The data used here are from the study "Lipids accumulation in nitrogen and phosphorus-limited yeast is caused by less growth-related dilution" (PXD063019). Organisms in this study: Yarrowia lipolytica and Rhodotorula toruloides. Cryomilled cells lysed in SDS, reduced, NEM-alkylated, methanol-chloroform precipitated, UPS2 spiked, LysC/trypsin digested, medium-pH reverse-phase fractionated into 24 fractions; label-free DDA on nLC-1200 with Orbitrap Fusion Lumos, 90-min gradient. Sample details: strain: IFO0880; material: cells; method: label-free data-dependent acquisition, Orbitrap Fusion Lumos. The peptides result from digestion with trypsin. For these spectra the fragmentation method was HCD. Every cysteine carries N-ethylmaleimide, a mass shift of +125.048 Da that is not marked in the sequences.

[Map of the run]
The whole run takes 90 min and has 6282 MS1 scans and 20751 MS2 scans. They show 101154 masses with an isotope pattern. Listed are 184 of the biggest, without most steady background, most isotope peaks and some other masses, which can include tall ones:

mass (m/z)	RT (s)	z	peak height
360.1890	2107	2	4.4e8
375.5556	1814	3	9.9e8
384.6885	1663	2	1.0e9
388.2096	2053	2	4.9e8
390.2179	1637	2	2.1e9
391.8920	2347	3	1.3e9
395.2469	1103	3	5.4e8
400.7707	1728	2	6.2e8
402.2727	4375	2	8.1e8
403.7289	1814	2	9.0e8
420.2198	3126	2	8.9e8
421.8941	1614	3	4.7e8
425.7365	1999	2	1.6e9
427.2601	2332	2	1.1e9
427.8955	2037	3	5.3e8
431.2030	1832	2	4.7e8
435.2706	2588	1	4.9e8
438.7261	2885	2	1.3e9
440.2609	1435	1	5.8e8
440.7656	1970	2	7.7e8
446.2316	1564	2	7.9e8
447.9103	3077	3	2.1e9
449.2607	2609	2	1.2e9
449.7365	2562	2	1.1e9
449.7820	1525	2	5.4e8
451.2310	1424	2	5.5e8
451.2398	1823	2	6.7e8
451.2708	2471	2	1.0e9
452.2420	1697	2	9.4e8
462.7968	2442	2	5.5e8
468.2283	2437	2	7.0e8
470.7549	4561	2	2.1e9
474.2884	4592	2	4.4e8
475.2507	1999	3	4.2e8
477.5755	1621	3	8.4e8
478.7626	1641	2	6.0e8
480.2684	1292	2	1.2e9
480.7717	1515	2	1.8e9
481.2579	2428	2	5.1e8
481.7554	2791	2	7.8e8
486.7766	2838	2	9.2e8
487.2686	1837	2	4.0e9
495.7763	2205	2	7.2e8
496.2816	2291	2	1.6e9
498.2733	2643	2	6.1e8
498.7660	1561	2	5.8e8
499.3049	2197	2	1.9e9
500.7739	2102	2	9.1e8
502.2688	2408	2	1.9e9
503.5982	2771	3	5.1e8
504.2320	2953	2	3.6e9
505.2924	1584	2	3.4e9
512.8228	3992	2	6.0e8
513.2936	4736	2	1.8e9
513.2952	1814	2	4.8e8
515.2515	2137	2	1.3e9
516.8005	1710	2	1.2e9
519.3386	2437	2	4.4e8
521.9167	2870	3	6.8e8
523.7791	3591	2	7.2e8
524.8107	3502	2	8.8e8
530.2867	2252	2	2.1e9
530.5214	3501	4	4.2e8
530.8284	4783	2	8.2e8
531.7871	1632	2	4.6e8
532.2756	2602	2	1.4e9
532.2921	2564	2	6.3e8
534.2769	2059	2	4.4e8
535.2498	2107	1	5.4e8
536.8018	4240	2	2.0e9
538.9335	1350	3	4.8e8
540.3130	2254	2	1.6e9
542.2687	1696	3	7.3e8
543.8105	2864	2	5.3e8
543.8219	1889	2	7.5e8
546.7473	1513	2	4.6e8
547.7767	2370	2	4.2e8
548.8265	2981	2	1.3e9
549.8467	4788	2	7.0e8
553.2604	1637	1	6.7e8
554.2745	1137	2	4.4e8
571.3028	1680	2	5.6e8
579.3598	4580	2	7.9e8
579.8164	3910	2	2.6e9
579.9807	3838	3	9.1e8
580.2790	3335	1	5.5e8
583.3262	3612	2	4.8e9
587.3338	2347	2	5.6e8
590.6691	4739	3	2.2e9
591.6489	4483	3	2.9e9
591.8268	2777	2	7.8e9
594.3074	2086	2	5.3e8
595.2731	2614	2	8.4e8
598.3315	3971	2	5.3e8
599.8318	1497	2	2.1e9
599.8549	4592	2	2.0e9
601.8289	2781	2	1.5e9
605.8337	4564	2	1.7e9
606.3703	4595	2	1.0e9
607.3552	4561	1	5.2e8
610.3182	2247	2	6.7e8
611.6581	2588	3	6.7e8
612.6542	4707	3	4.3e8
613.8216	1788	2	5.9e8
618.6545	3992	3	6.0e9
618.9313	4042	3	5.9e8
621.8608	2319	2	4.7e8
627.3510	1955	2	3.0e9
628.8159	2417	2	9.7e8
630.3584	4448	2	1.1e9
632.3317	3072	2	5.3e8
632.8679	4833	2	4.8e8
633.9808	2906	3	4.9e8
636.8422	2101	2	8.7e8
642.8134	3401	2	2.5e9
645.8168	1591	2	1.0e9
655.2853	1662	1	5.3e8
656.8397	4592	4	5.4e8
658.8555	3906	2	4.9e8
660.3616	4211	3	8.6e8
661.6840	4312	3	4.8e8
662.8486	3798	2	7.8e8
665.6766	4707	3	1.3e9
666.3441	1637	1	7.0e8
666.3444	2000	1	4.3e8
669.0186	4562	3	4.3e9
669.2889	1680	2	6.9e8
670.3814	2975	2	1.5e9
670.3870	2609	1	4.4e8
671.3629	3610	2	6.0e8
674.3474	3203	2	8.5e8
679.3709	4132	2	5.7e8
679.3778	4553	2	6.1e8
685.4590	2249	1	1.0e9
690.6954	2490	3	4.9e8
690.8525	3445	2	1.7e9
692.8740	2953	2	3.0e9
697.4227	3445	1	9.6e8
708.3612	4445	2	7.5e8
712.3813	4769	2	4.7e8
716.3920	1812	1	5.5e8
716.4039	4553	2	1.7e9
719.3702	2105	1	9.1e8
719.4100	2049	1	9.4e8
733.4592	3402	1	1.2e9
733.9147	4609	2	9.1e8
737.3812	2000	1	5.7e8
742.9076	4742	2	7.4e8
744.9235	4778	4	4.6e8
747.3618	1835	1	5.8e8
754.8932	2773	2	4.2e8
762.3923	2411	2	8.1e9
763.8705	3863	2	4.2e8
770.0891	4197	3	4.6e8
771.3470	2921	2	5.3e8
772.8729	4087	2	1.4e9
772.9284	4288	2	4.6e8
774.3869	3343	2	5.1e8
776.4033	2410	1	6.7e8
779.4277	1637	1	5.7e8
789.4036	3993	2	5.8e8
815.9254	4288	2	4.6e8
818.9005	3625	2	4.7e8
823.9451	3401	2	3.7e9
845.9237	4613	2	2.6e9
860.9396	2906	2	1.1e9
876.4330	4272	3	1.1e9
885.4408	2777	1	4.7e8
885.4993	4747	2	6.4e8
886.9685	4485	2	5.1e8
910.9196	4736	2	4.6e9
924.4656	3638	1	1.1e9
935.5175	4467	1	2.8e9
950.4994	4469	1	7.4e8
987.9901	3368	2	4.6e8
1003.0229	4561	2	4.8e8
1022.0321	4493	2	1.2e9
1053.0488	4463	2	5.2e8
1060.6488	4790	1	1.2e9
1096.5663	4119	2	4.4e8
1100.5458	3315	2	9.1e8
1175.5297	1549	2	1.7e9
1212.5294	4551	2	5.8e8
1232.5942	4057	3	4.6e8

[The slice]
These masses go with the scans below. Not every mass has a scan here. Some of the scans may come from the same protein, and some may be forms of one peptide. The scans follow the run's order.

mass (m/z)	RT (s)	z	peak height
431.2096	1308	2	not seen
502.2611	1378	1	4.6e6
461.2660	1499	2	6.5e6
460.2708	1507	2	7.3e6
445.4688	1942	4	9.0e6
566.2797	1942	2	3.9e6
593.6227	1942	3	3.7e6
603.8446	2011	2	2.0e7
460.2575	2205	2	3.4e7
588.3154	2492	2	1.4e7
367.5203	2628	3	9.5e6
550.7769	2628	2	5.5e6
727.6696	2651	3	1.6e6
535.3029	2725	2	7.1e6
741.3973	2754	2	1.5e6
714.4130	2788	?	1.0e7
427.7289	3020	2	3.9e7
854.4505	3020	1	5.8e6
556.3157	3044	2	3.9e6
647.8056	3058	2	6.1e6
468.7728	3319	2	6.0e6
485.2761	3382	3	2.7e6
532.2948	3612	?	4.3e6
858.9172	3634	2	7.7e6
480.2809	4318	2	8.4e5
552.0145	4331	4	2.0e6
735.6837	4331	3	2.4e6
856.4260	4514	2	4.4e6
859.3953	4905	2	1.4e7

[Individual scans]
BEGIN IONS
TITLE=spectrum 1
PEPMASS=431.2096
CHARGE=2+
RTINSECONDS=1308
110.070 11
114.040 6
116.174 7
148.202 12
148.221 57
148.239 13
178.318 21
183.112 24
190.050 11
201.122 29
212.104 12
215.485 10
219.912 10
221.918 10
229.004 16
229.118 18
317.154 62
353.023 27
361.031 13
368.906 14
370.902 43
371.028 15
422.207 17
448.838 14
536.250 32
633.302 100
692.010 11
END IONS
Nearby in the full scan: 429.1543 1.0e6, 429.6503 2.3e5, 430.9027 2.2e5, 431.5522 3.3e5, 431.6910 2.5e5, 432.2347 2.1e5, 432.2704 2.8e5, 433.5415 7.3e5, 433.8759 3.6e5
ID: LDPNMSGK, probability 60%
Source protein: FAD-binding FR-type domain-containing protein (AAT19DRAFT_12471, A0A2T0AGB6), if the peptide is right
Marked peaks: 633.302: y6, 317.154: y6^2, 536.250: y5, 201.122: a2, 229.118: b2, 422.207: y4, 212.104: internal-PN

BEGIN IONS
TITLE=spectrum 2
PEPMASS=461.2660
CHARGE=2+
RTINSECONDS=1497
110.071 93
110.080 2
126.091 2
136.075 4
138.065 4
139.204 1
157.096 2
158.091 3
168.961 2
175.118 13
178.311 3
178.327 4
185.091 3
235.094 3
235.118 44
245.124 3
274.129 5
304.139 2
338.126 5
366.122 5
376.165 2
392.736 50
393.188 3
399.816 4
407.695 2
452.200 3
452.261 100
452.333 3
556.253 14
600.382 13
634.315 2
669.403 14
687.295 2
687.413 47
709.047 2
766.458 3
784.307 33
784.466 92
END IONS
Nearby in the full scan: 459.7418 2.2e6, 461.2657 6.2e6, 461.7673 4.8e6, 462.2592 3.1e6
ID: HPSAQLLR, probability 85%
Source protein: BY PROTMAP: gi|647400045|emb|CDR45150.1| RHTO0S10e05556g1_1 [Rhodosporidium toruloides] (FGENESH: predicted gene_6.174, A0A0K3CJP9)
Marked peaks: 452.261: precursor-H2O^2, 110.071: immonium H, 784.466: y7, 392.736: y7^2, 687.413: y6, 235.118: b2, 669.403: y6-H2O, 600.382: y5, 175.118: y1, 766.458: y7-H2O, 158.091: y1-NH3, 185.091: internal-PS, 393.188: b4, 304.139: b3-H2O, 157.096: internal-PS-CO

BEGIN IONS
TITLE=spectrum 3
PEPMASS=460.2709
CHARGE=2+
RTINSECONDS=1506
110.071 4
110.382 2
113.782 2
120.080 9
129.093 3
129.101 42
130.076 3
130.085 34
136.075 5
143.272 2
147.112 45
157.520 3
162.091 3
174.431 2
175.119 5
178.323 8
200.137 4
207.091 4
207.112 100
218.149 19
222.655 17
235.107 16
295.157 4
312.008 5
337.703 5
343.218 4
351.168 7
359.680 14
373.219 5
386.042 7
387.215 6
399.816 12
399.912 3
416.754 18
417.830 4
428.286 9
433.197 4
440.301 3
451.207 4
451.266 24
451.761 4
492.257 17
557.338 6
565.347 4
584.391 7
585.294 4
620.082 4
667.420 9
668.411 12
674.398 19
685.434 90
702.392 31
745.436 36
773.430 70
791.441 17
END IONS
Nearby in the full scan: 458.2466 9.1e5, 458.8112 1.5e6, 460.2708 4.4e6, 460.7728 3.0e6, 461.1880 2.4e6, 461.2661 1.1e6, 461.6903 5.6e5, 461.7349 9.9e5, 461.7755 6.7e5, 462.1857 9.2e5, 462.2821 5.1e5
ID: SFTRPLAK, probability 99%
Source protein: BY PROTMAP: gi|647400045|emb|CDR45150.1| RHTO0S10e05556g1_1 [Rhodosporidium toruloides] (FGENESH: predicted gene_6.174, A0A0K3CJP9)
Marked peaks: 207.112: a2, 685.434: y6, 773.430: b7, 147.112: y1, 129.101: y1-H2O, 745.436: a7, 130.085: y1-NH3, 702.392: b6, 451.266: precursor-H2O^2, 674.398: a6, 218.149: y2, 416.754: y7^2, 492.257: b4, 235.107: b2, 668.411: y6-NH3, 120.080: immonium F, 428.286: y4, 667.420: y6-H2O, 584.391: y5, 387.215: b7^2, 451.761: precursor-NH3^2, 295.157: b5^2, 343.218: y6^2, 200.137: y2-H2O

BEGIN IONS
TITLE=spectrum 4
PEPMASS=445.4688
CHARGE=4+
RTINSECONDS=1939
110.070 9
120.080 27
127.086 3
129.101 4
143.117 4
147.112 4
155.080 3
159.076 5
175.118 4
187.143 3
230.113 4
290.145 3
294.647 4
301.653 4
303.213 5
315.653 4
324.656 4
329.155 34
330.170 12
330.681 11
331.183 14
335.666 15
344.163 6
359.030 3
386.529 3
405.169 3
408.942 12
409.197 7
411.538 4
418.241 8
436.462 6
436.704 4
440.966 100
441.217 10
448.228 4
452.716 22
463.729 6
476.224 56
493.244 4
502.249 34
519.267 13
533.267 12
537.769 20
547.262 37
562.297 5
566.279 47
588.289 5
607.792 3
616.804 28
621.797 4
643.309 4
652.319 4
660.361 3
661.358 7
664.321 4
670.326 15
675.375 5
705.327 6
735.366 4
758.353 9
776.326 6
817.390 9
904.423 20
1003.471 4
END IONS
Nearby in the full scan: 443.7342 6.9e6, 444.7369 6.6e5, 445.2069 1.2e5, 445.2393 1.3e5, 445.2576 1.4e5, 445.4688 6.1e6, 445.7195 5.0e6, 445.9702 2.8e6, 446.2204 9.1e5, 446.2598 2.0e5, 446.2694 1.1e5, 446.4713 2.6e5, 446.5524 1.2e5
ID: RGDFATGAVSFHDDRK, probability 99%
Source protein: BY PROTMAP: gi|472585333|gb|EMS22887.1| coiled-coil domain-containing protein 25 [Rhodosporidium toruloides NP11] gi|647399557|emb|CDR44416.1| RHTO0S09e03950g1_1 [Rhodosporidium toruloides] (FGENESH: predicted gene_11.182, A0A0K3CMZ0)
Marked peaks: 440.966: precursor-H2O^4, 476.224: b4, 566.279: y10^2, 547.262: b5, 502.249: y8^2, 329.155: b3, 616.804: y11^2, 120.080: immonium F, 452.716: y7^2, 904.423: y7, 537.769: y9^2, 670.326: y5, 335.666: y5^2, 519.267: a5, 533.267: y4, 441.217: precursor-H2O^4 M+1, 110.070: immonium H, 817.390: y6, 758.353: b8-H2O, 418.241: y3, 409.197: y6^2, 344.163: b7-H2O^2, 705.327: b7, 159.076: internal-TG, 303.213: y2, 324.656: b6^2, 129.101: y1-H2O, 230.113: internal-ATG, 315.653: b6-H2O^2, 411.538: y11^3, 652.319: y12^2, 493.244: y8-H2O^2, 643.309: y12-H2O^2, 448.228: a4, 147.112: y1, 607.792: y11-H2O^2

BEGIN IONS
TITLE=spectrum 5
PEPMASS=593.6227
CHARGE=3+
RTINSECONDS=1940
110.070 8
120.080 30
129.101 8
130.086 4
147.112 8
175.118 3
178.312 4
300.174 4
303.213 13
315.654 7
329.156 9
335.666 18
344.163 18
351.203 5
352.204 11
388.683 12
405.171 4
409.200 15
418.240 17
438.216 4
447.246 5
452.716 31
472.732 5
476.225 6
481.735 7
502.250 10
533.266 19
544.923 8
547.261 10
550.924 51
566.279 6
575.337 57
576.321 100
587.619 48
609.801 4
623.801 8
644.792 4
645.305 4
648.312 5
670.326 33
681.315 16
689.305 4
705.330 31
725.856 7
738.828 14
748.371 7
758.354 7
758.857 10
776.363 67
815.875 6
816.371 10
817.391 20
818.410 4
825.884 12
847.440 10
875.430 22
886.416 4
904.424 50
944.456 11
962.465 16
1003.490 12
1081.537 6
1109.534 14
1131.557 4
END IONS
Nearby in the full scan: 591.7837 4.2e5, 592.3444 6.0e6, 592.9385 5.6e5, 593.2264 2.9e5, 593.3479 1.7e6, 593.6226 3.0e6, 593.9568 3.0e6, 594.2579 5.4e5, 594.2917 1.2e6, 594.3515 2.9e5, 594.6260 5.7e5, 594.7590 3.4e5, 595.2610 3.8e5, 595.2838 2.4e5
Same neutral mass as scan 4, in a different charge state and at about the same time. Recurring here: that scan's y5, y5^2, y6, y6^2, y7, y7^2, y8^2 and y10^2.
ID: RGDFATGAVSFHDDRK, probability 99%
Source protein: BY PROTMAP: gi|472585333|gb|EMS22887.1| coiled-coil domain-containing protein 25 [Rhodosporidium toruloides NP11] gi|647399557|emb|CDR44416.1| RHTO0S09e03950g1_1 [Rhodosporidium toruloides] (FGENESH: predicted gene_11.182, A0A0K3CMZ0)
Marked peaks: 776.363: b8, 904.424: y7, 587.619: precursor-H2O^3, 670.326: y5, 705.330: b7, 452.716: y7^2, 120.080: immonium F, 875.430: b9, 817.391: y6, 533.266: y4, 344.163: b7-H2O^2, 335.666: y5^2, 418.240: y3, 681.315: b13^2, 962.465: b10, 409.200: y6^2, 1109.534: b11, 738.828: b14^2, 303.213: y2, 388.683: b8^2, 1003.490: y8, 944.456: b10-H2O, 502.250: y8^2, 847.440: a9, 547.261: b5, 329.156: b3, 129.101: y1-H2O, 110.070: immonium H, 623.801: b12^2, 147.112: y1, 481.735: b10^2, 748.371: a8, 315.654: b6-H2O^2, 725.856: y13^2, 758.354: b8-H2O, 1081.537: a11, 566.279: y10^2, 476.225: b4, 472.732: b10-H2O^2, 648.312: b6, 886.416: y7-H2O, 438.216: b9^2, 130.086: y1-NH3, 1131.557: y10

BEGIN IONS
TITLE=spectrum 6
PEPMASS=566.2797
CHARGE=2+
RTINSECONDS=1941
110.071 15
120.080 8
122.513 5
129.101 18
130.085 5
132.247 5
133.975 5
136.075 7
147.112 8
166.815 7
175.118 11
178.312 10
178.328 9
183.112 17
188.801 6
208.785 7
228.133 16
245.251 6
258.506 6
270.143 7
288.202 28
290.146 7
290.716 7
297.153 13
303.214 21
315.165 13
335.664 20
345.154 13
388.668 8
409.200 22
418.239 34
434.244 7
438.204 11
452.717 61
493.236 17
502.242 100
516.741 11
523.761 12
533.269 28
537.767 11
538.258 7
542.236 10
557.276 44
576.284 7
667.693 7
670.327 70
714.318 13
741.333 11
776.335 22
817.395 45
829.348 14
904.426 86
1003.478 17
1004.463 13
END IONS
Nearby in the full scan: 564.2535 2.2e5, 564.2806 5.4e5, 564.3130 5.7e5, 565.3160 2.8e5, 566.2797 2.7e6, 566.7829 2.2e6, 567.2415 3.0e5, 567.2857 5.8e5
Compared with scan 4, the neutral mass is about 647.30 Da lighter. The two peak together, so the shorter may have broken off the longer in the ion source. Recurring here: scan 4's y5, y5^2, y6, y6^2, y7, y7^2, y8^2 and y9^2.
ID: GAVSFHDDRK, probability 99%
Source protein: BY PROTMAP: gi|472585333|gb|EMS22887.1| coiled-coil domain-containing protein 25 [Rhodosporidium toruloides NP11] gi|647399557|emb|CDR44416.1| RHTO0S09e03950g1_1 [Rhodosporidium toruloides] (FGENESH: predicted gene_11.182, A0A0K3CMZ0)
Marked peaks: 502.242: y8^2, 904.426: y7, 670.327: y5, 452.717: y7^2, 817.395: y6, 557.276: precursor-H2O^2, 418.239: y3, 533.269: y4, 409.200: y6^2, 303.214: y2, 335.664: y5^2, 129.101: y1-H2O, 1003.478: y8, 228.133: b3, 110.071: immonium H, 829.348: b8, 714.318: b7, 315.165: b4, 297.153: b4-H2O, 537.767: y9^2, 120.080: immonium F, 147.112: y1, 130.085: y1-NH3

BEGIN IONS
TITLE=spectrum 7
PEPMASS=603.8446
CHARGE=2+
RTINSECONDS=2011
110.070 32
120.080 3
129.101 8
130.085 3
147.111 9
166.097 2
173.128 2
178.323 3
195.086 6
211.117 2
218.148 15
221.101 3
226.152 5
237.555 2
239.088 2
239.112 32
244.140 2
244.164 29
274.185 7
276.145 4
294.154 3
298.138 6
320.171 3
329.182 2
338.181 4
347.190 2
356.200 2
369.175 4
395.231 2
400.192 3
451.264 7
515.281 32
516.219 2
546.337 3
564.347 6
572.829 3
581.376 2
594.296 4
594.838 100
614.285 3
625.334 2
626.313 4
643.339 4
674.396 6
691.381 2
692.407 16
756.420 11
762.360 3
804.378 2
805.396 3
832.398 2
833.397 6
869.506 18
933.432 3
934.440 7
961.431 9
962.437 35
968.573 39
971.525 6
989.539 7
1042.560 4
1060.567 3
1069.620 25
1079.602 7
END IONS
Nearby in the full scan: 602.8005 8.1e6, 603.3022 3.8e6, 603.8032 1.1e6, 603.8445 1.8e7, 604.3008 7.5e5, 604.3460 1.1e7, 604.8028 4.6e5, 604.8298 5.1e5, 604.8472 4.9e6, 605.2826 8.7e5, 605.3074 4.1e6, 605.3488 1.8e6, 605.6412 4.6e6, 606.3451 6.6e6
ID: HTVLLQPAEAK, probability 99%
Source protein: RHTO0S06e05952g1_1 (RHTO0S_06e05952g, A0A061AX23)
Marked peaks: 594.838: precursor-H2O^2, 968.573: y9, 239.112: b2, 515.281: y5, 110.070: immonium H, 1069.620: y10, 869.506: y8, 692.407: b6, 218.148: y2, 756.420: y7, 147.111: y1, 129.101: y1-H2O, 989.539: b9, 451.264: b4, 674.396: b6-H2O, 564.347: b5, 971.525: b9-H2O, 298.138: internal-PAE, 338.181: b3, 626.313: y6-NH3, 369.175: internal-PAEA, 1042.560: b10-H2O, 643.339: y6, 130.085: y1-NH3, 546.337: b5-H2O, 320.171: b3-H2O, 1060.567: b10, 221.101: b2-H2O, 625.334: y6-H2O, 211.117: a2, 347.190: y3, 395.231: b7^2, 329.182: y3-H2O

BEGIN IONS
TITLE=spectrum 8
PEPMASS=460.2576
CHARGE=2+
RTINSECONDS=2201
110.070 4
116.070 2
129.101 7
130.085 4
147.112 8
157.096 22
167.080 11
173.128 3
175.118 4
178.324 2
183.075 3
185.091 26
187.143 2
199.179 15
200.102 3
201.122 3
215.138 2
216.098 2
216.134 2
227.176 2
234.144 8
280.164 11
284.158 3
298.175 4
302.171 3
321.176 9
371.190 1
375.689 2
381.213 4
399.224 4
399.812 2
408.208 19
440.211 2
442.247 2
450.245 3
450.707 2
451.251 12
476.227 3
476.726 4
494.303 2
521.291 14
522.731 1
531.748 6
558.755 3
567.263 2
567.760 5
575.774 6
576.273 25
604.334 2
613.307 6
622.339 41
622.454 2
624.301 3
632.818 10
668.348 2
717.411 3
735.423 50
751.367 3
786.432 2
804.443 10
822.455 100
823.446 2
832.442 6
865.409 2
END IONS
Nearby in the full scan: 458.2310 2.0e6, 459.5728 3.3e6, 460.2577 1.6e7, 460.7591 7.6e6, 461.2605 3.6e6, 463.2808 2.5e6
ID: AP(ox)LTSISSK, probability 70%
Source protein: Methionine aminopeptidase 2 (FGENESH: predicted gene_1.464, A0A0K3C6Y3), if the peptide is right
Marked peaks: 735.423: y7, 622.339: y6, 185.091: b2, 157.096: a2, 521.291: y5, 451.251: precursor-H2O^2, 280.164: b3-H2O, 167.080: b2-H2O, 321.176: y3, 234.144: y2, 147.112: y1, 129.101: y1-H2O, 298.175: b3, 381.213: b4-H2O, 130.085: y1-NH3, 399.224: b4, 201.122: internal-SI, 302.171: internal-LTS, 284.158: internal-LTS-H2O, 717.411: y7-H2O, 173.128: internal-SI-CO, 187.143: internal-LT-CO, 216.134: y2-H2O, 215.138: internal-LT

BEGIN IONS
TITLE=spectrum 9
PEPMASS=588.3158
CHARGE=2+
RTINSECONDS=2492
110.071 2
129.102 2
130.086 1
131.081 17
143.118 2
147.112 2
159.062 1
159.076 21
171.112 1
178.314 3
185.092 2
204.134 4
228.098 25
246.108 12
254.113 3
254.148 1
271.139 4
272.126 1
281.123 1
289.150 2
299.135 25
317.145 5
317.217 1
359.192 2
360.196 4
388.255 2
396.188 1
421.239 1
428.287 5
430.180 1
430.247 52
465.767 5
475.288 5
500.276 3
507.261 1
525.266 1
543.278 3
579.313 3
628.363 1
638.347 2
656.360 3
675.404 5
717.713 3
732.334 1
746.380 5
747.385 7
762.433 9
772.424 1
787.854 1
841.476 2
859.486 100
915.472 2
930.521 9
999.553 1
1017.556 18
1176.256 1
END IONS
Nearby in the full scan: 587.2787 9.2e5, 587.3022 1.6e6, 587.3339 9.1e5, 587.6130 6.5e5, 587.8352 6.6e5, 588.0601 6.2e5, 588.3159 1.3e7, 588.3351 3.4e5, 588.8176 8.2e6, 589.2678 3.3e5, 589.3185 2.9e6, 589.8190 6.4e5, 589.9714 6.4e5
ID: SASAPSSLSALGK, probability 99%
Source protein: BY PROTMAP: gi|647397374|emb|CDR40350.1| RHTO0S05e02102g1_1 [Rhodosporidium toruloides] (FGENESH: predicted gene_6.453, A0A0K3CGJ1)
Marked peaks: 859.486: y9, 430.247: y9^2, 299.135: b4-H2O, 228.098: b3-H2O, 159.076: b2, 1017.556: y11, 131.081: a2, 246.108: b3, 762.433: y8, 930.521: y10, 465.767: y10^2, 475.288: y5, 317.145: b4, 675.404: y7, 204.134: y2, 579.313: precursor-H2O^2, 543.278: internal-PSSLSA, 254.113: internal-PSS-H2O, 500.276: y11-H2O^2, 841.476: y9-H2O, 388.255: y4, 147.112: y1, 143.118: internal-LG-CO, 359.192: internal-SLSA, 129.102: y1-H2O, 185.092: internal-PS, 289.150: a4, 272.126: internal-PSS, 421.239: y9-H2O^2, 317.217: y3, 171.112: internal-LG, 130.086: y1-NH3, 396.188: b5-H2O, 999.553: y11-H2O

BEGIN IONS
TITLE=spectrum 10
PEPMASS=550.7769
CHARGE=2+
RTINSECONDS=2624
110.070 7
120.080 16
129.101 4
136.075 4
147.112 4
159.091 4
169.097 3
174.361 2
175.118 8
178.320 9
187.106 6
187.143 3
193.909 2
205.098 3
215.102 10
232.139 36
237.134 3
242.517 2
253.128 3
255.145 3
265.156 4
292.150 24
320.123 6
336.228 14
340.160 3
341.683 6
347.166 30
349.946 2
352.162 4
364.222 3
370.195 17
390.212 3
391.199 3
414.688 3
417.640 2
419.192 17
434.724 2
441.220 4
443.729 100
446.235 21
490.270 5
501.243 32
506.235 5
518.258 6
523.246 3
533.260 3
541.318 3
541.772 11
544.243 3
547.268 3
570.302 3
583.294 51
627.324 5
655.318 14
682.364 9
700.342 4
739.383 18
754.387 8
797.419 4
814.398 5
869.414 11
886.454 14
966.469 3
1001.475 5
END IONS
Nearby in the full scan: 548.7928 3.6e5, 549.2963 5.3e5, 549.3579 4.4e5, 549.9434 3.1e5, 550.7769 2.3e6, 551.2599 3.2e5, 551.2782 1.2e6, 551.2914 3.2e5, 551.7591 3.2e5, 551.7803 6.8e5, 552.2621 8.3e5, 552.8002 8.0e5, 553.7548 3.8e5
ID: VDFGVHVN(deam)GR, probability 99%
Source protein: Methionine aminopeptidase 2 (FGENESH: predicted gene_1.464, A0A0K3C6Y3)
Marked peaks: 443.729: y8^2, 583.294: y5, 232.139: y2, 501.243: y9^2, 347.166: y3, 292.150: y5^2, 446.235: y4, 739.383: y7, 370.195: y7^2, 419.192: b4, 120.080: immonium F, 655.318: b6, 886.454: y8, 541.772: precursor-H2O^2, 869.414: b8, 215.102: b2, 682.364: y6, 754.387: b7, 175.118: y1, 110.070: immonium H, 518.258: b5, 320.123: internal-DFG, 341.683: y6^2, 187.106: a2, 627.324: a6, 1001.475: y9, 441.220: internal-FGVH, 352.162: internal-HVN(deam), 391.199: a4, 205.098: internal-FG, 237.134: internal-VH

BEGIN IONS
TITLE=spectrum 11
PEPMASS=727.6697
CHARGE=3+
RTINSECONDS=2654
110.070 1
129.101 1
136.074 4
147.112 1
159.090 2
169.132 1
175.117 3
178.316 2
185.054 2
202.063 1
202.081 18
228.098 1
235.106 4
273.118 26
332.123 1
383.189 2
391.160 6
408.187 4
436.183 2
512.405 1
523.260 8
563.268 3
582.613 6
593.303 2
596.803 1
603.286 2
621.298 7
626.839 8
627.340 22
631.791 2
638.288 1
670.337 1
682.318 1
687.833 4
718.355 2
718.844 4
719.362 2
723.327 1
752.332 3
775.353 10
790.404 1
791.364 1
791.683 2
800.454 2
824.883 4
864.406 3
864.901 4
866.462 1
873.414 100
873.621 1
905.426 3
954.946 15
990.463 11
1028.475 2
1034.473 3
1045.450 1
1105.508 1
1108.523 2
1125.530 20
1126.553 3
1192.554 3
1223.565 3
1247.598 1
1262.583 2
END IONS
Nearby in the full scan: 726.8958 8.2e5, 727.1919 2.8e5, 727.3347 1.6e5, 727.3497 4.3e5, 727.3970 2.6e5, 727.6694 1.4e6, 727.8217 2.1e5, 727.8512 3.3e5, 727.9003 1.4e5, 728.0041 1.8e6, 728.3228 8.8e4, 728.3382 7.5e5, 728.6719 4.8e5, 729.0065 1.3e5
ID: SNAYPVGETHPYLNDNAYR, probability 99%
Source protein: Methionine aminopeptidase 2 (FGENESH: predicted gene_1.464, A0A0K3C6Y3)
Marked peaks: 873.414: y15^2, 273.118: b3, 1125.530: y9, 202.081: b2, 954.946: y16^2, 990.463: y17^2, 775.353: y13^2, 523.260: y4, 621.298: internal-PVGETH, 408.187: a4, 136.074: immonium Y, 864.901: y15-NH3^2, 235.106: internal-AY, 824.883: y14^2, 864.406: y15-H2O^2, 752.332: y6, 563.268: y9^2, 175.117: y1, 436.183: b4, 185.054: b2-NH3, 383.189: internal-PVGE, 1262.583: y10, 631.791: y10^2, 1028.475: y8, 110.070: immonium H, 682.318: y11^2, 638.288: y5

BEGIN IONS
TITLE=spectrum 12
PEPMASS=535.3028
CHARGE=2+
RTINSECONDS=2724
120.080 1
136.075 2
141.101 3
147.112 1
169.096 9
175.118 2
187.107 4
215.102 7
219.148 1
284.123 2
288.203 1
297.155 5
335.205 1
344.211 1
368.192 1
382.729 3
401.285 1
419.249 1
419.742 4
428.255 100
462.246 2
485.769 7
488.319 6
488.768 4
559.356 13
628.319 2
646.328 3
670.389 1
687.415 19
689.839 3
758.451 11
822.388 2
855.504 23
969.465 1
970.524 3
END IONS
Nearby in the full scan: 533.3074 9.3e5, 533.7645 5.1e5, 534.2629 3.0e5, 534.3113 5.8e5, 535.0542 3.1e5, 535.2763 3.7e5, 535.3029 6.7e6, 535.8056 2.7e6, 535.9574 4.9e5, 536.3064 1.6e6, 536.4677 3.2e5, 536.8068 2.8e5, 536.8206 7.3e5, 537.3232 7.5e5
ID: VDPAQASILR, probability 99%
Source protein: Proteophosphoglycan ppg4 (AAT19DRAFT_16748, A0A2T0A476)
Marked peaks: 428.255: y8^2, 855.504: y8, 687.415: y6, 559.356: y5, 758.451: y7, 169.096: internal-PA, 485.769: y9^2, 215.102: b2, 488.319: y4, 297.155: internal-PAQ, 419.742: y8-NH3^2, 187.107: a2, 141.101: internal-PA-CO, 970.524: y9, 175.118: y1, 284.123: internal-DPA, 368.192: internal-PAQA, 670.389: y6-NH3, 288.203: y2, 335.205: y6-H2O^2, 401.285: y3, 344.211: y6^2, 419.249: y8-H2O^2

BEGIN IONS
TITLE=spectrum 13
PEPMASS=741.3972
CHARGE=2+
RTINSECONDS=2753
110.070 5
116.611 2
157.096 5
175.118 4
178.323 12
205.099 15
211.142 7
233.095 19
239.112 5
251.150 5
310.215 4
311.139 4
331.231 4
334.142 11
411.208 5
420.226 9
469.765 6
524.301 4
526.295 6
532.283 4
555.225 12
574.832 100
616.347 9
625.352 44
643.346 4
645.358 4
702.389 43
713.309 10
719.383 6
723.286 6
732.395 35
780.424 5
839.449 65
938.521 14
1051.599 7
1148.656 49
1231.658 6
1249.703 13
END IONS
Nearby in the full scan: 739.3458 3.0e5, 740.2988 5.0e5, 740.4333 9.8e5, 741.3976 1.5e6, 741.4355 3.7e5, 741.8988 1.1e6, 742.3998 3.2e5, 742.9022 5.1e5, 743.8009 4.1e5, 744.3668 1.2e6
ID: TMTPLVHGLTQQR, probability 99%
Source protein: Proteophosphoglycan ppg4 (AAT19DRAFT_16748, A0A2T0A476)
Marked peaks: 574.832: y10^2, 839.449: y7, 1148.656: y10, 625.352: y11^2, 702.389: y6, 732.395: precursor-H2O^2, 233.095: b2, 205.099: a2, 938.521: y8, 1249.703: y11, 334.142: b3, 616.347: y11-H2O^2, 420.226: y7^2, 1051.599: y9, 211.142: internal-PL, 469.765: y8^2, 526.295: y9^2, 110.070: immonium H, 532.283: y4, 310.215: internal-PLV, 645.358: y5, 643.346: b6, 175.118: y1

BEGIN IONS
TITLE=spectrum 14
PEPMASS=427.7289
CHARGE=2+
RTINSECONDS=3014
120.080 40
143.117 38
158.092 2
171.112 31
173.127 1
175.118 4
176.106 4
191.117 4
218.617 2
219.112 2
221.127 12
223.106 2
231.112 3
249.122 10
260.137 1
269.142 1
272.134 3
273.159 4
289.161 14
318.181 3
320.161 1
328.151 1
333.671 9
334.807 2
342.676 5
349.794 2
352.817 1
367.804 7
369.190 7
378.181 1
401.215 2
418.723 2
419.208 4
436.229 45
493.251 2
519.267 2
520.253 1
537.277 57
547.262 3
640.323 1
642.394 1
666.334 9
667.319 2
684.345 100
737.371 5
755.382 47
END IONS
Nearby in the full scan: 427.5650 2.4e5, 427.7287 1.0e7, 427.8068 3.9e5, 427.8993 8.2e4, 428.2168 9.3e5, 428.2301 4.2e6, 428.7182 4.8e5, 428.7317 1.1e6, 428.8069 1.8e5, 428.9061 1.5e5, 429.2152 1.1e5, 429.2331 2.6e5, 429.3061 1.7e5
ID: VAFTFGGR, probability 99%
Source protein: Aspartyl proteinase (AAT19DRAFT_9950, A0A2T0A1H4)
Marked peaks: 684.345: y6, 537.277: y5, 755.382: y7, 436.229: y4, 120.080: immonium F, 143.117: a2, 171.112: b2, 289.161: y3, 221.127: internal-FT-CO, 249.122: internal-FT, 333.671: y6-H2O^2, 666.334: y6-H2O, 369.190: y7-H2O^2, 342.676: y6^2, 737.371: y7-H2O, 191.117: internal-AF-CO, 175.118: y1, 318.181: b3, 272.134: y3-NH3, 231.112: internal-FT-H2O, 158.092: y1-NH3, 667.319: y6-NH3, 519.267: y5-H2O, 219.112: internal-AF, 218.617: y4^2, 401.215: b4-H2O, 418.723: precursor-H2O^2, 320.161: internal-AFT, 520.253: y5-NH3, 260.137: y5-H2O^2, 269.142: y5^2

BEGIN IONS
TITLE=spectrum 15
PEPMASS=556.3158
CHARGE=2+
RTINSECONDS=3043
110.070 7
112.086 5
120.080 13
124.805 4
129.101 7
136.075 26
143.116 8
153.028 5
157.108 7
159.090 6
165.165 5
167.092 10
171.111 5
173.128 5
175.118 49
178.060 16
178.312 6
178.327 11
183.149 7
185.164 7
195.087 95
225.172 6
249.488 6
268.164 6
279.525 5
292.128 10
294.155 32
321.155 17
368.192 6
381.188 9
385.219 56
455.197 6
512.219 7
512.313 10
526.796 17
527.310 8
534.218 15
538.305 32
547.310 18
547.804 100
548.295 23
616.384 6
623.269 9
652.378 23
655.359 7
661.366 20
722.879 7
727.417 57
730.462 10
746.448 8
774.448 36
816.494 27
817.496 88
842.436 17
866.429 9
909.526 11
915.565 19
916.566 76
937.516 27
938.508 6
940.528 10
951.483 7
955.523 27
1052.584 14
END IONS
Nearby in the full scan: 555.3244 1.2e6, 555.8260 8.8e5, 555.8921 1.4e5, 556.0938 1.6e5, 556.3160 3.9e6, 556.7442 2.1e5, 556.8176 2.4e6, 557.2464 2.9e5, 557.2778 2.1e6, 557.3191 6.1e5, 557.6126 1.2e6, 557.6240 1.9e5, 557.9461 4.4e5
ID: RLDYILYR, probability 99%
Source protein: Inositol phosphophingolipids phospholipase C (AAT19DRAFT_15857, A0A2T0A507)
Marked peaks: 547.804: precursor-NH3^2, 727.417: y5, 385.219: b3, 175.118: y1, 774.448: b6, 937.516: b7, 955.523: y7, 136.075: immonium Y, 661.366: b5, 547.310: precursor-H2O^2, 321.155: y2-NH3, 842.436: y6, 157.108: y1-H2O, 938.508: y7-NH3, 368.192: b3-NH3, 112.086: immonium R-NH3

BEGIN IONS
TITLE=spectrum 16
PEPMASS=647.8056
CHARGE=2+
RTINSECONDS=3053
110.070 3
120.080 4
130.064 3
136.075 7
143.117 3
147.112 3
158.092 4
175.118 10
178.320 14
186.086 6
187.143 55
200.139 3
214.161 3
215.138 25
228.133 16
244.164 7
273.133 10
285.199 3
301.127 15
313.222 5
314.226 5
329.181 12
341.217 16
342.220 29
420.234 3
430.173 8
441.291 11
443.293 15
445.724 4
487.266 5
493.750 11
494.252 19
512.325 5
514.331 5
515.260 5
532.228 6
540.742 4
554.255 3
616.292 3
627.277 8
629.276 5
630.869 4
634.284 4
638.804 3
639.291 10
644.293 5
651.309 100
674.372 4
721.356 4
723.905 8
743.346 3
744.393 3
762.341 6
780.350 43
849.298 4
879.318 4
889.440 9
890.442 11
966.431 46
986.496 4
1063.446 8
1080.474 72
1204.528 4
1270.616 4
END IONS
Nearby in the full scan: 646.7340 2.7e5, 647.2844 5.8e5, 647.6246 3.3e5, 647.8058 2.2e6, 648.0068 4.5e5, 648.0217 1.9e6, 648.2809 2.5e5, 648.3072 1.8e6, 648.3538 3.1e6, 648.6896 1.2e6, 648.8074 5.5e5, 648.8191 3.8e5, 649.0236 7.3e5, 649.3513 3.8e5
ID: TLNWEPTYDR, probability 99%
Source protein: Methionine aminopeptidase 2 (FGENESH: predicted gene_1.464, A0A0K3C6Y3)
Marked peaks: 651.309: y5, 1080.474: y8, 187.143: a2, 966.431: y7, 780.350: y6, 215.138: b2, 228.133: internal-LN, 301.127: internal-NW, 329.181: b3, 639.291: precursor-NH3^2, 175.118: y1, 273.133: internal-NW-CO, 430.173: internal-NWE, 1063.446: y8-NH3, 627.277: b5-NH3, 136.075: immonium Y, 532.228: y8-NH3^2, 762.341: y6-H2O, 487.266: a4, 515.260: b4, 644.293: b5, 158.092: y1-NH3, 634.284: y5-NH3, 540.742: y8^2, 200.139: internal-LN-CO, 638.804: precursor-H2O^2, 554.255: y4

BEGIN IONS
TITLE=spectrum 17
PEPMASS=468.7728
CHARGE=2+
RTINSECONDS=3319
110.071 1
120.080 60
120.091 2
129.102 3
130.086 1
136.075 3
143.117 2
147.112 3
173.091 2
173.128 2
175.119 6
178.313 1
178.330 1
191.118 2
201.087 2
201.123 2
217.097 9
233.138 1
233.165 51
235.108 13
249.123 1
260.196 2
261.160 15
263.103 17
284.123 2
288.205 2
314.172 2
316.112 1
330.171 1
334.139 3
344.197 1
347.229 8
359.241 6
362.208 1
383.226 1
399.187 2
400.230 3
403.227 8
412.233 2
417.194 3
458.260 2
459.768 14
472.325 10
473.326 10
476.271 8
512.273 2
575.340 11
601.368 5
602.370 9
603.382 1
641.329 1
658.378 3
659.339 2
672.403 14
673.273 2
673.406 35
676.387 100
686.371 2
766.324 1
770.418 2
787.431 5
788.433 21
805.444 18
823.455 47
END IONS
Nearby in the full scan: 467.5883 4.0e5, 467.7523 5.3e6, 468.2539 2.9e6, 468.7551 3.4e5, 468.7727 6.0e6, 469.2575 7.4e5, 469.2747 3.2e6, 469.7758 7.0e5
ID: none found
Seems to contain ions of: FDAELALR (2+, m/z 467.75): 175.119: y1, 263.103: b2, 288.205: y2, 334.139: b3, 359.241: y3, 472.325: y4, 601.368: y5, 672.403: y6, 787.431: y7

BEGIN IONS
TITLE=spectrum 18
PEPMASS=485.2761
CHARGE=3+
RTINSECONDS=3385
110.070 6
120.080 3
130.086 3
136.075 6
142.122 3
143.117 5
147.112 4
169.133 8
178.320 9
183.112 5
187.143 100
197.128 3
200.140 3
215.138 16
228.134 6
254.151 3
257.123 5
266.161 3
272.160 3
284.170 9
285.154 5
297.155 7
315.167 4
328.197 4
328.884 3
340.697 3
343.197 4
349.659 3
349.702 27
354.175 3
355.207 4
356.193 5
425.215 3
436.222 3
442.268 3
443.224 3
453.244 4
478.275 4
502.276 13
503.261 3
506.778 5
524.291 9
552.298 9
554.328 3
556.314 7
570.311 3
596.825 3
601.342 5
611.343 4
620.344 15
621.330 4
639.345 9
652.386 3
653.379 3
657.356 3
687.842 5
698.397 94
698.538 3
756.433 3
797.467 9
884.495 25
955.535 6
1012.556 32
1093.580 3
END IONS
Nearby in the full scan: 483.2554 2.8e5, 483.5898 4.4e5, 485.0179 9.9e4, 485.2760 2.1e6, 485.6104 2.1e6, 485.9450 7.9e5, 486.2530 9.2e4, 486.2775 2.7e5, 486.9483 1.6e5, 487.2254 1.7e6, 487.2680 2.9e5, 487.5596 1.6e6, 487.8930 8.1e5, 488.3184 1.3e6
ID: TIGAVGASVPVFAHK, probability 99%
Source protein: Catalase (RHTO0S_01e07162g, A0A061AE22)
Marked peaks: 187.143: a2, 698.397: y6, 1012.556: y10, 349.702: y6^2, 884.495: y8, 215.138: b2, 620.344: y13^2, 502.276: y4, 797.467: y7, 639.345: b8-H2O, 284.170: y2, 556.314: y11^2, 955.535: y9, 110.070: immonium H, 228.134: internal-GAV, 601.342: y5, 506.778: y10^2, 285.154: internal-GAVG, 147.112: y1, 355.207: y3, 315.167: internal-VGAS, 478.275: y9^2, 343.197: b4, 611.343: y13-H2O^2, 120.080: immonium F, 266.161: y2-H2O, 272.160: b3, 197.128: b2-H2O, 130.086: y1-NH3, 254.151: b3-H2O, 657.356: b8, 442.268: b5

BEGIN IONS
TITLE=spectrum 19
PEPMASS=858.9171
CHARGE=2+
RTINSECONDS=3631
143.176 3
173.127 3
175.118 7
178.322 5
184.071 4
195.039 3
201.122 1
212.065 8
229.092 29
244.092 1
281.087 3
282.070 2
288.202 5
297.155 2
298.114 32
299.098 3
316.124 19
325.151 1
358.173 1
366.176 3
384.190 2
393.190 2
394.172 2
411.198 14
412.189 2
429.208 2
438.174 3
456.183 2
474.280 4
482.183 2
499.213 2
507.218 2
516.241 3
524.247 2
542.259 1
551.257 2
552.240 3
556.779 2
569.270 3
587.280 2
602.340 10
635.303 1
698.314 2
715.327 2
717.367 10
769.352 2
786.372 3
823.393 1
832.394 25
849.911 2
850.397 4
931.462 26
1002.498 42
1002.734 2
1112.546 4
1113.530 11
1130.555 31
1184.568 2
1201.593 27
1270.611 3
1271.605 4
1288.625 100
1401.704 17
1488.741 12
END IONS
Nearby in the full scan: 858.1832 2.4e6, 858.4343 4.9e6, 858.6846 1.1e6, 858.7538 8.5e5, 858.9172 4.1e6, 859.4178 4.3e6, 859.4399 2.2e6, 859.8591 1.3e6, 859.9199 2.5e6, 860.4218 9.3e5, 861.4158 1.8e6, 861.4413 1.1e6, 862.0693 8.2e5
ID: NNSISAQAVDDQWLR, probability 99%
Source protein: BY PROTMAP: gi|647400045|emb|CDR45150.1| RHTO0S10e05556g1_1 [Rhodosporidium toruloides] (FGENESH: predicted gene_6.174, A0A0K3CJP9)
Marked peaks: 1288.625: y11, 1002.498: y8, 298.114: b3-H2O, 1130.555: y9, 229.092: b2, 1201.593: y10, 931.462: y7, 832.394: y6, 316.124: b3, 1401.704: y12, 411.198: b4-H2O, 1488.741: y13, 1113.530: y9-NH3, 602.340: y4, 717.367: y5, 212.065: b2-NH3, 175.118: y1, 288.202: y2, 1112.546: y9-H2O, 474.280: y3, 1271.605: y11-NH3, 850.397: precursor-NH3^2, 1270.611: y11-H2O, 299.098: b3-NH3, 173.127: internal-SI-CO, 569.270: b6-H2O, 786.372: b8, 516.241: b5, 849.911: precursor-H2O^2, 499.213: b5-NH3, 769.352: b8-NH3, 429.208: b4, 587.280: b6, 698.314: b7-NH3, 1184.568: y10-NH3, 556.779: y9-H2O^2, 358.173: internal-SAQA, 201.122: internal-SI, 244.092: internal-DQ

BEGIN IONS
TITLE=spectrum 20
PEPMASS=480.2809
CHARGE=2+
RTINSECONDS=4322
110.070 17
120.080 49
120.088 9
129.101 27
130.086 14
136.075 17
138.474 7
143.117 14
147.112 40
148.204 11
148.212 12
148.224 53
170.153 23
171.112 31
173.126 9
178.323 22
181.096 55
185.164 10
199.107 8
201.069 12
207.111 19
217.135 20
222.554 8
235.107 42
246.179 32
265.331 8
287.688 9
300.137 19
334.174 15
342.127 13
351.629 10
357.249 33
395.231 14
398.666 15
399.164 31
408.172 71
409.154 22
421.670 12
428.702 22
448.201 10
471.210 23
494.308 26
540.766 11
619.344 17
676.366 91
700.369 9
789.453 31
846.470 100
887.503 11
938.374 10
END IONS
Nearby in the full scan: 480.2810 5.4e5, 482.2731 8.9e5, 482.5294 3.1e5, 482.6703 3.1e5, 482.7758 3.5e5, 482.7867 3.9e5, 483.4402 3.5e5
ID: LGLGFDPLK, probability 99%
Source protein: Proteophosphoglycan ppg4 (AAT19DRAFT_16748, A0A2T0A476)
Marked peaks: 846.470: y8, 676.366: y6, 120.080: immonium F, 147.112: y1, 357.249: y3, 171.112: b2, 789.453: y7, 129.101: y1-H2O, 619.344: y5, 395.231: y7^2, 130.086: y1-NH3, 143.117: a2, 700.369: b7

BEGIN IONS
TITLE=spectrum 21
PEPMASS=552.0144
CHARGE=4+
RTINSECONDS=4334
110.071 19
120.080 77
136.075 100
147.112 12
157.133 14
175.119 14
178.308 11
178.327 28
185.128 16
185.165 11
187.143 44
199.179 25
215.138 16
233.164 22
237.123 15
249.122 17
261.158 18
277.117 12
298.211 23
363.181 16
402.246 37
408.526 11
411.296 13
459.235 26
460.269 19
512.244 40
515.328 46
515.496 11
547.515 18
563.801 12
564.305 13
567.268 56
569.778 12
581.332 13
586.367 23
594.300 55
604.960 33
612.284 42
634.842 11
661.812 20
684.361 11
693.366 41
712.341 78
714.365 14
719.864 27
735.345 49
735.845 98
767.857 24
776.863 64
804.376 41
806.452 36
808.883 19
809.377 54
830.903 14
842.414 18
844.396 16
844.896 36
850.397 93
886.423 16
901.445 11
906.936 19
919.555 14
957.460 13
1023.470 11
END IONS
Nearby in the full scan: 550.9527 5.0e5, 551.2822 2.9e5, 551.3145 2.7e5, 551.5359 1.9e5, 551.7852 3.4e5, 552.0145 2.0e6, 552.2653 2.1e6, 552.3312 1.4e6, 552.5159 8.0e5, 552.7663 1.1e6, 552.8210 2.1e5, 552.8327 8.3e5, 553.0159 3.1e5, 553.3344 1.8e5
ID: GAYTLFETVAEHSDALHGMR, probability 99%
Source protein: BY PROTMAP: gi|647400045|emb|CDR45150.1| RHTO0S10e05556g1_1 [Rhodosporidium toruloides] (FGENESH: predicted gene_6.174, A0A0K3CJP9)
Marked peaks: 136.075: immonium Y, 850.397: y15^2, 712.341: y13^2, 120.080: immonium F, 776.863: y14^2, 567.268: y15^3, 187.143: internal-TL-CO, 612.284: y11^2, 512.244: y9^2, 604.960: y16^3, 767.857: y14-H2O^2, 233.164: internal-LF-CO, 661.812: y12^2, 906.936: y16^2, 110.071: immonium H, 261.158: internal-LF, 547.515: precursor-H2O^4, 249.122: internal-FE-CO, 886.423: y8, 363.181: y3, 844.396: b16-H2O^2, 215.138: internal-TL, 175.119: y1, 957.460: y17^2, 277.117: internal-FE, 1023.470: y9, 684.361: y6, 408.526: y11^3
Likely also present: ALILVGGFGTR (2+, m/z 552.33): 185.128: b2, 298.211: b3, 411.296: b4, 594.300: y6, 693.366: y7, 806.452: y8

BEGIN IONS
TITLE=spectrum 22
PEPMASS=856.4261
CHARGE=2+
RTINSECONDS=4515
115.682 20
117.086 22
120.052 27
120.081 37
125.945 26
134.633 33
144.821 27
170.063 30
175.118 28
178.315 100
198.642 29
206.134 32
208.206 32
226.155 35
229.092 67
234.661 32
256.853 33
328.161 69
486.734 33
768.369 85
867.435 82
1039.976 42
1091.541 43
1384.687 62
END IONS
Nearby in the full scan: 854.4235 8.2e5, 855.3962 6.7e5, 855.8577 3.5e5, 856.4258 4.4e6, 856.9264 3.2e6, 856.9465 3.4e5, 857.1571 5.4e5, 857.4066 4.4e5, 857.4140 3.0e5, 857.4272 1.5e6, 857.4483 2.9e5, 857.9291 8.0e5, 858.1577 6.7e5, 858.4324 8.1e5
ID: NNVEFQLVGANMTFK, probability 90%
Source protein: BY PROTMAP: gi|647397374|emb|CDR40350.1| RHTO0S05e02102g1_1 [Rhodosporidium toruloides] (FGENESH: predicted gene_6.453, A0A0K3CGJ1)
Marked peaks: 768.369: y7, 867.435: y8, 328.161: b3, 229.092: b2, 1384.687: y12, 1091.541: y10-NH3, 120.081: immonium F

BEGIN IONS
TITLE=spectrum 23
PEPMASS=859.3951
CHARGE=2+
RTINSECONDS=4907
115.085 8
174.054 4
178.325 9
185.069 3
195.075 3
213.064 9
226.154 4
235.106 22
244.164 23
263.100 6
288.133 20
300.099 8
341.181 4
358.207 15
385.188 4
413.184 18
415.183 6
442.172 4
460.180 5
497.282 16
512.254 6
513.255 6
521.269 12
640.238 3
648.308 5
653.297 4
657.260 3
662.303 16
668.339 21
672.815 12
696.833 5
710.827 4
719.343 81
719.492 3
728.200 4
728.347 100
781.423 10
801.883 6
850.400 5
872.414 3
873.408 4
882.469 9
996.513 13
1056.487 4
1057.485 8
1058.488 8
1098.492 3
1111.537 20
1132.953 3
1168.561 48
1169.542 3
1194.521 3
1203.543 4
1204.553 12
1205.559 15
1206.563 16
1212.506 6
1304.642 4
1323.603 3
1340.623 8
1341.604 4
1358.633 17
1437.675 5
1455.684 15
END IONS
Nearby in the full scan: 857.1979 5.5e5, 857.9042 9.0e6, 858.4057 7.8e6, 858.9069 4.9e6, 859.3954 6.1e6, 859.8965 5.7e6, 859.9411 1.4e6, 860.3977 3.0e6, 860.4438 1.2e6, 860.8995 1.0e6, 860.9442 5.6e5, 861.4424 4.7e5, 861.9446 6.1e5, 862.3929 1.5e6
ID: DFPW(kyn)GDNTLFYNPK, probability 90%
Source protein: FGENESH: predicted gene_3.229 protein (FGENESH: predicted gene_3.229, A0A0K3CBB0)
Marked peaks: 728.347: y12^2, 719.343: y12-H2O^2, 1168.561: y10, 244.164: y2, 235.106: a2, 668.339: y5, 288.133: internal-PW(kyn), 1111.537: y9, 1358.633: y11, 358.207: y3, 1455.684: y12, 996.513: y8, 521.269: y4, 781.423: y6, 882.469: y7, 1340.623: y11-H2O, 263.100: b2, 801.883: y13^2, 460.180: internal-PW(kyn)GD, 1437.675: y12-H2O, 226.154: y2-H2O, 341.181: y3-NH3, 1341.604: y11-NH3

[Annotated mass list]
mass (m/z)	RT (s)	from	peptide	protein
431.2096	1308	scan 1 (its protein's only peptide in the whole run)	LDPNMSGK (uncertain)	FAD-binding FR-type domain-containing protein (A0A2T0AGB6), if the peptide is right (rests on one peptide)
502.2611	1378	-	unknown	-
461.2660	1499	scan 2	HPSAQLLR	BY PROTMAP: gi|647400045|emb|CDR45150.1| RHTO0S10e05556g1_1 [Rhodosporidium toruloides] (A0A0K3CJP9)
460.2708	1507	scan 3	SFTRPLAK	BY PROTMAP: gi|647400045|emb|CDR45150.1| RHTO0S10e05556g1_1 [Rhodosporidium toruloides] (A0A0K3CJP9)
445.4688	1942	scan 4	RGDFATGAVSFHDDRK	BY PROTMAP: gi|472585333|gb|EMS22887.1| coiled-coil domain-containing protein 25 [Rhodosporidium toruloides NP11] gi|647399557|emb|CDR44416.1| RHTO0S09e03950g1_1 [Rhodosporidium toruloides] (A0A0K3CMZ0)
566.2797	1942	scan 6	GAVSFHDDRK	BY PROTMAP: gi|472585333|gb|EMS22887.1| coiled-coil domain-containing protein 25 [Rhodosporidium toruloides NP11] gi|647399557|emb|CDR44416.1| RHTO0S09e03950g1_1 [Rhodosporidium toruloides] (A0A0K3CMZ0)
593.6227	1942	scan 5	RGDFATGAVSFHDDRK	BY PROTMAP: gi|472585333|gb|EMS22887.1| coiled-coil domain-containing protein 25 [Rhodosporidium toruloides NP11] gi|647399557|emb|CDR44416.1| RHTO0S09e03950g1_1 [Rhodosporidium toruloides] (A0A0K3CMZ0)
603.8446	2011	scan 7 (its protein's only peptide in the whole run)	HTVLLQPAEAK	RHTO0S06e05952g1_1 (A0A061AX23) (rests on one peptide)
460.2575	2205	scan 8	AP(ox)LTSISSK (uncertain)	Methionine aminopeptidase 2 (A0A0K3C6Y3), if the peptide is right
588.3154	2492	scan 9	SASAPSSLSALGK	BY PROTMAP: gi|647397374|emb|CDR40350.1| RHTO0S05e02102g1_1 [Rhodosporidium toruloides] (A0A0K3CGJ1)
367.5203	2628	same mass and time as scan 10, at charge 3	VDFGVHVN(deam)GR	Methionine aminopeptidase 2 (A0A0K3C6Y3)
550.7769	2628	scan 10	VDFGVHVN(deam)GR	Methionine aminopeptidase 2 (A0A0K3C6Y3)
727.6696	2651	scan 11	SNAYPVGETHPYLNDNAYR	Methionine aminopeptidase 2 (A0A0K3C6Y3)
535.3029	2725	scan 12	VDPAQASILR	Proteophosphoglycan ppg4 (A0A2T0A476)
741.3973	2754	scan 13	TMTPLVHGLTQQR	Proteophosphoglycan ppg4 (A0A2T0A476)
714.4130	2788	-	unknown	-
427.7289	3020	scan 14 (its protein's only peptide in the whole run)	VAFTFGGR	Aspartyl proteinase (A0A2T0A1H4) (rests on one peptide)
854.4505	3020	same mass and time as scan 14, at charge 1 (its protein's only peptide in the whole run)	VAFTFGGR	Aspartyl proteinase (A0A2T0A1H4) (rests on one peptide)
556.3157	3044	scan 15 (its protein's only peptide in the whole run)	RLDYILYR	Inositol phosphophingolipids phospholipase C (A0A2T0A507) (rests on one peptide)
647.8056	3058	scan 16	TLNWEPTYDR	Methionine aminopeptidase 2 (A0A0K3C6Y3)
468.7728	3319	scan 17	unknown	-
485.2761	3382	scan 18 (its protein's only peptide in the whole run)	TIGAVGASVPVFAHK	Catalase (A0A061AE22) (rests on one peptide)
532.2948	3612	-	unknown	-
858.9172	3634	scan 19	NNSISAQAVDDQWLR	BY PROTMAP: gi|647400045|emb|CDR45150.1| RHTO0S10e05556g1_1 [Rhodosporidium toruloides] (A0A0K3CJP9)
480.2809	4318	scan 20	LGLGFDPLK	Proteophosphoglycan ppg4 (A0A2T0A476)
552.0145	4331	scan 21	GAYTLFETVAEHSDALHGMR	BY PROTMAP: gi|647400045|emb|CDR45150.1| RHTO0S10e05556g1_1 [Rhodosporidium toruloides] (A0A0K3CJP9)
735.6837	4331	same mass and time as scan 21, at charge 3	GAYTLFETVAEHSDALHGMR	BY PROTMAP: gi|647400045|emb|CDR45150.1| RHTO0S10e05556g1_1 [Rhodosporidium toruloides] (A0A0K3CJP9)
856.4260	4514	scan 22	NNVEFQLVGANMTFK	BY PROTMAP: gi|647397374|emb|CDR40350.1| RHTO0S05e02102g1_1 [Rhodosporidium toruloides] (A0A0K3CGJ1)
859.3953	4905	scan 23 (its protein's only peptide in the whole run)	DFPW(kyn)GDNTLFYNPK	FGENESH: predicted gene_3.229 protein (A0A0K3CBB0) (rests on one peptide)

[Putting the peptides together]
- Scans 2, 3, 19 and 21: 4 peptides of BY PROTMAP: gi|647400045|emb|CDR45150.1| RHTO0S10e05556g1_1 [Rhodosporidium toruloides] (FGENESH: predicted gene_6.174, A0A0K3CJP9). These scans cover residues 292-311, 1721-1728, 1782-1789 and 2019-2033 of its 2133 residues.
- Scans 4, 5 and 6: 2 peptides of BY PROTMAP: gi|472585333|gb|EMS22887.1| coiled-coil domain-containing protein 25 [Rhodosporidium toruloides NP11] gi|647399557|emb|CDR44416.1| RHTO0S09e03950g1_1 [Rhodosporidium toruloides] (FGENESH: predicted gene_11.182, A0A0K3CMZ0). These scans cover residues 101-116 of its 222 residues.
- Scans 9 and 22: 2 peptides of BY PROTMAP: gi|647397374|emb|CDR40350.1| RHTO0S05e02102g1_1 [Rhodosporidium toruloides] (FGENESH: predicted gene_6.453, A0A0K3CGJ1). These scans cover residues 224-238 and 437-449 of its 1298 residues.
- Scans 10, 11 and 16: 3 peptides of Methionine aminopeptidase 2 (FGENESH: predicted gene_1.464, A0A0K3C6Y3). These scans cover residues 91-109, 217-226 and 233-242 of its 455 residues. Scan 8 may belong here too.
- Scans 12, 13 and 20: 3 peptides of Proteophosphoglycan ppg4 (AAT19DRAFT_16748, A0A2T0A476). These scans cover residues 627-635, 684-696 and 1257-1266 of its 1576 residues.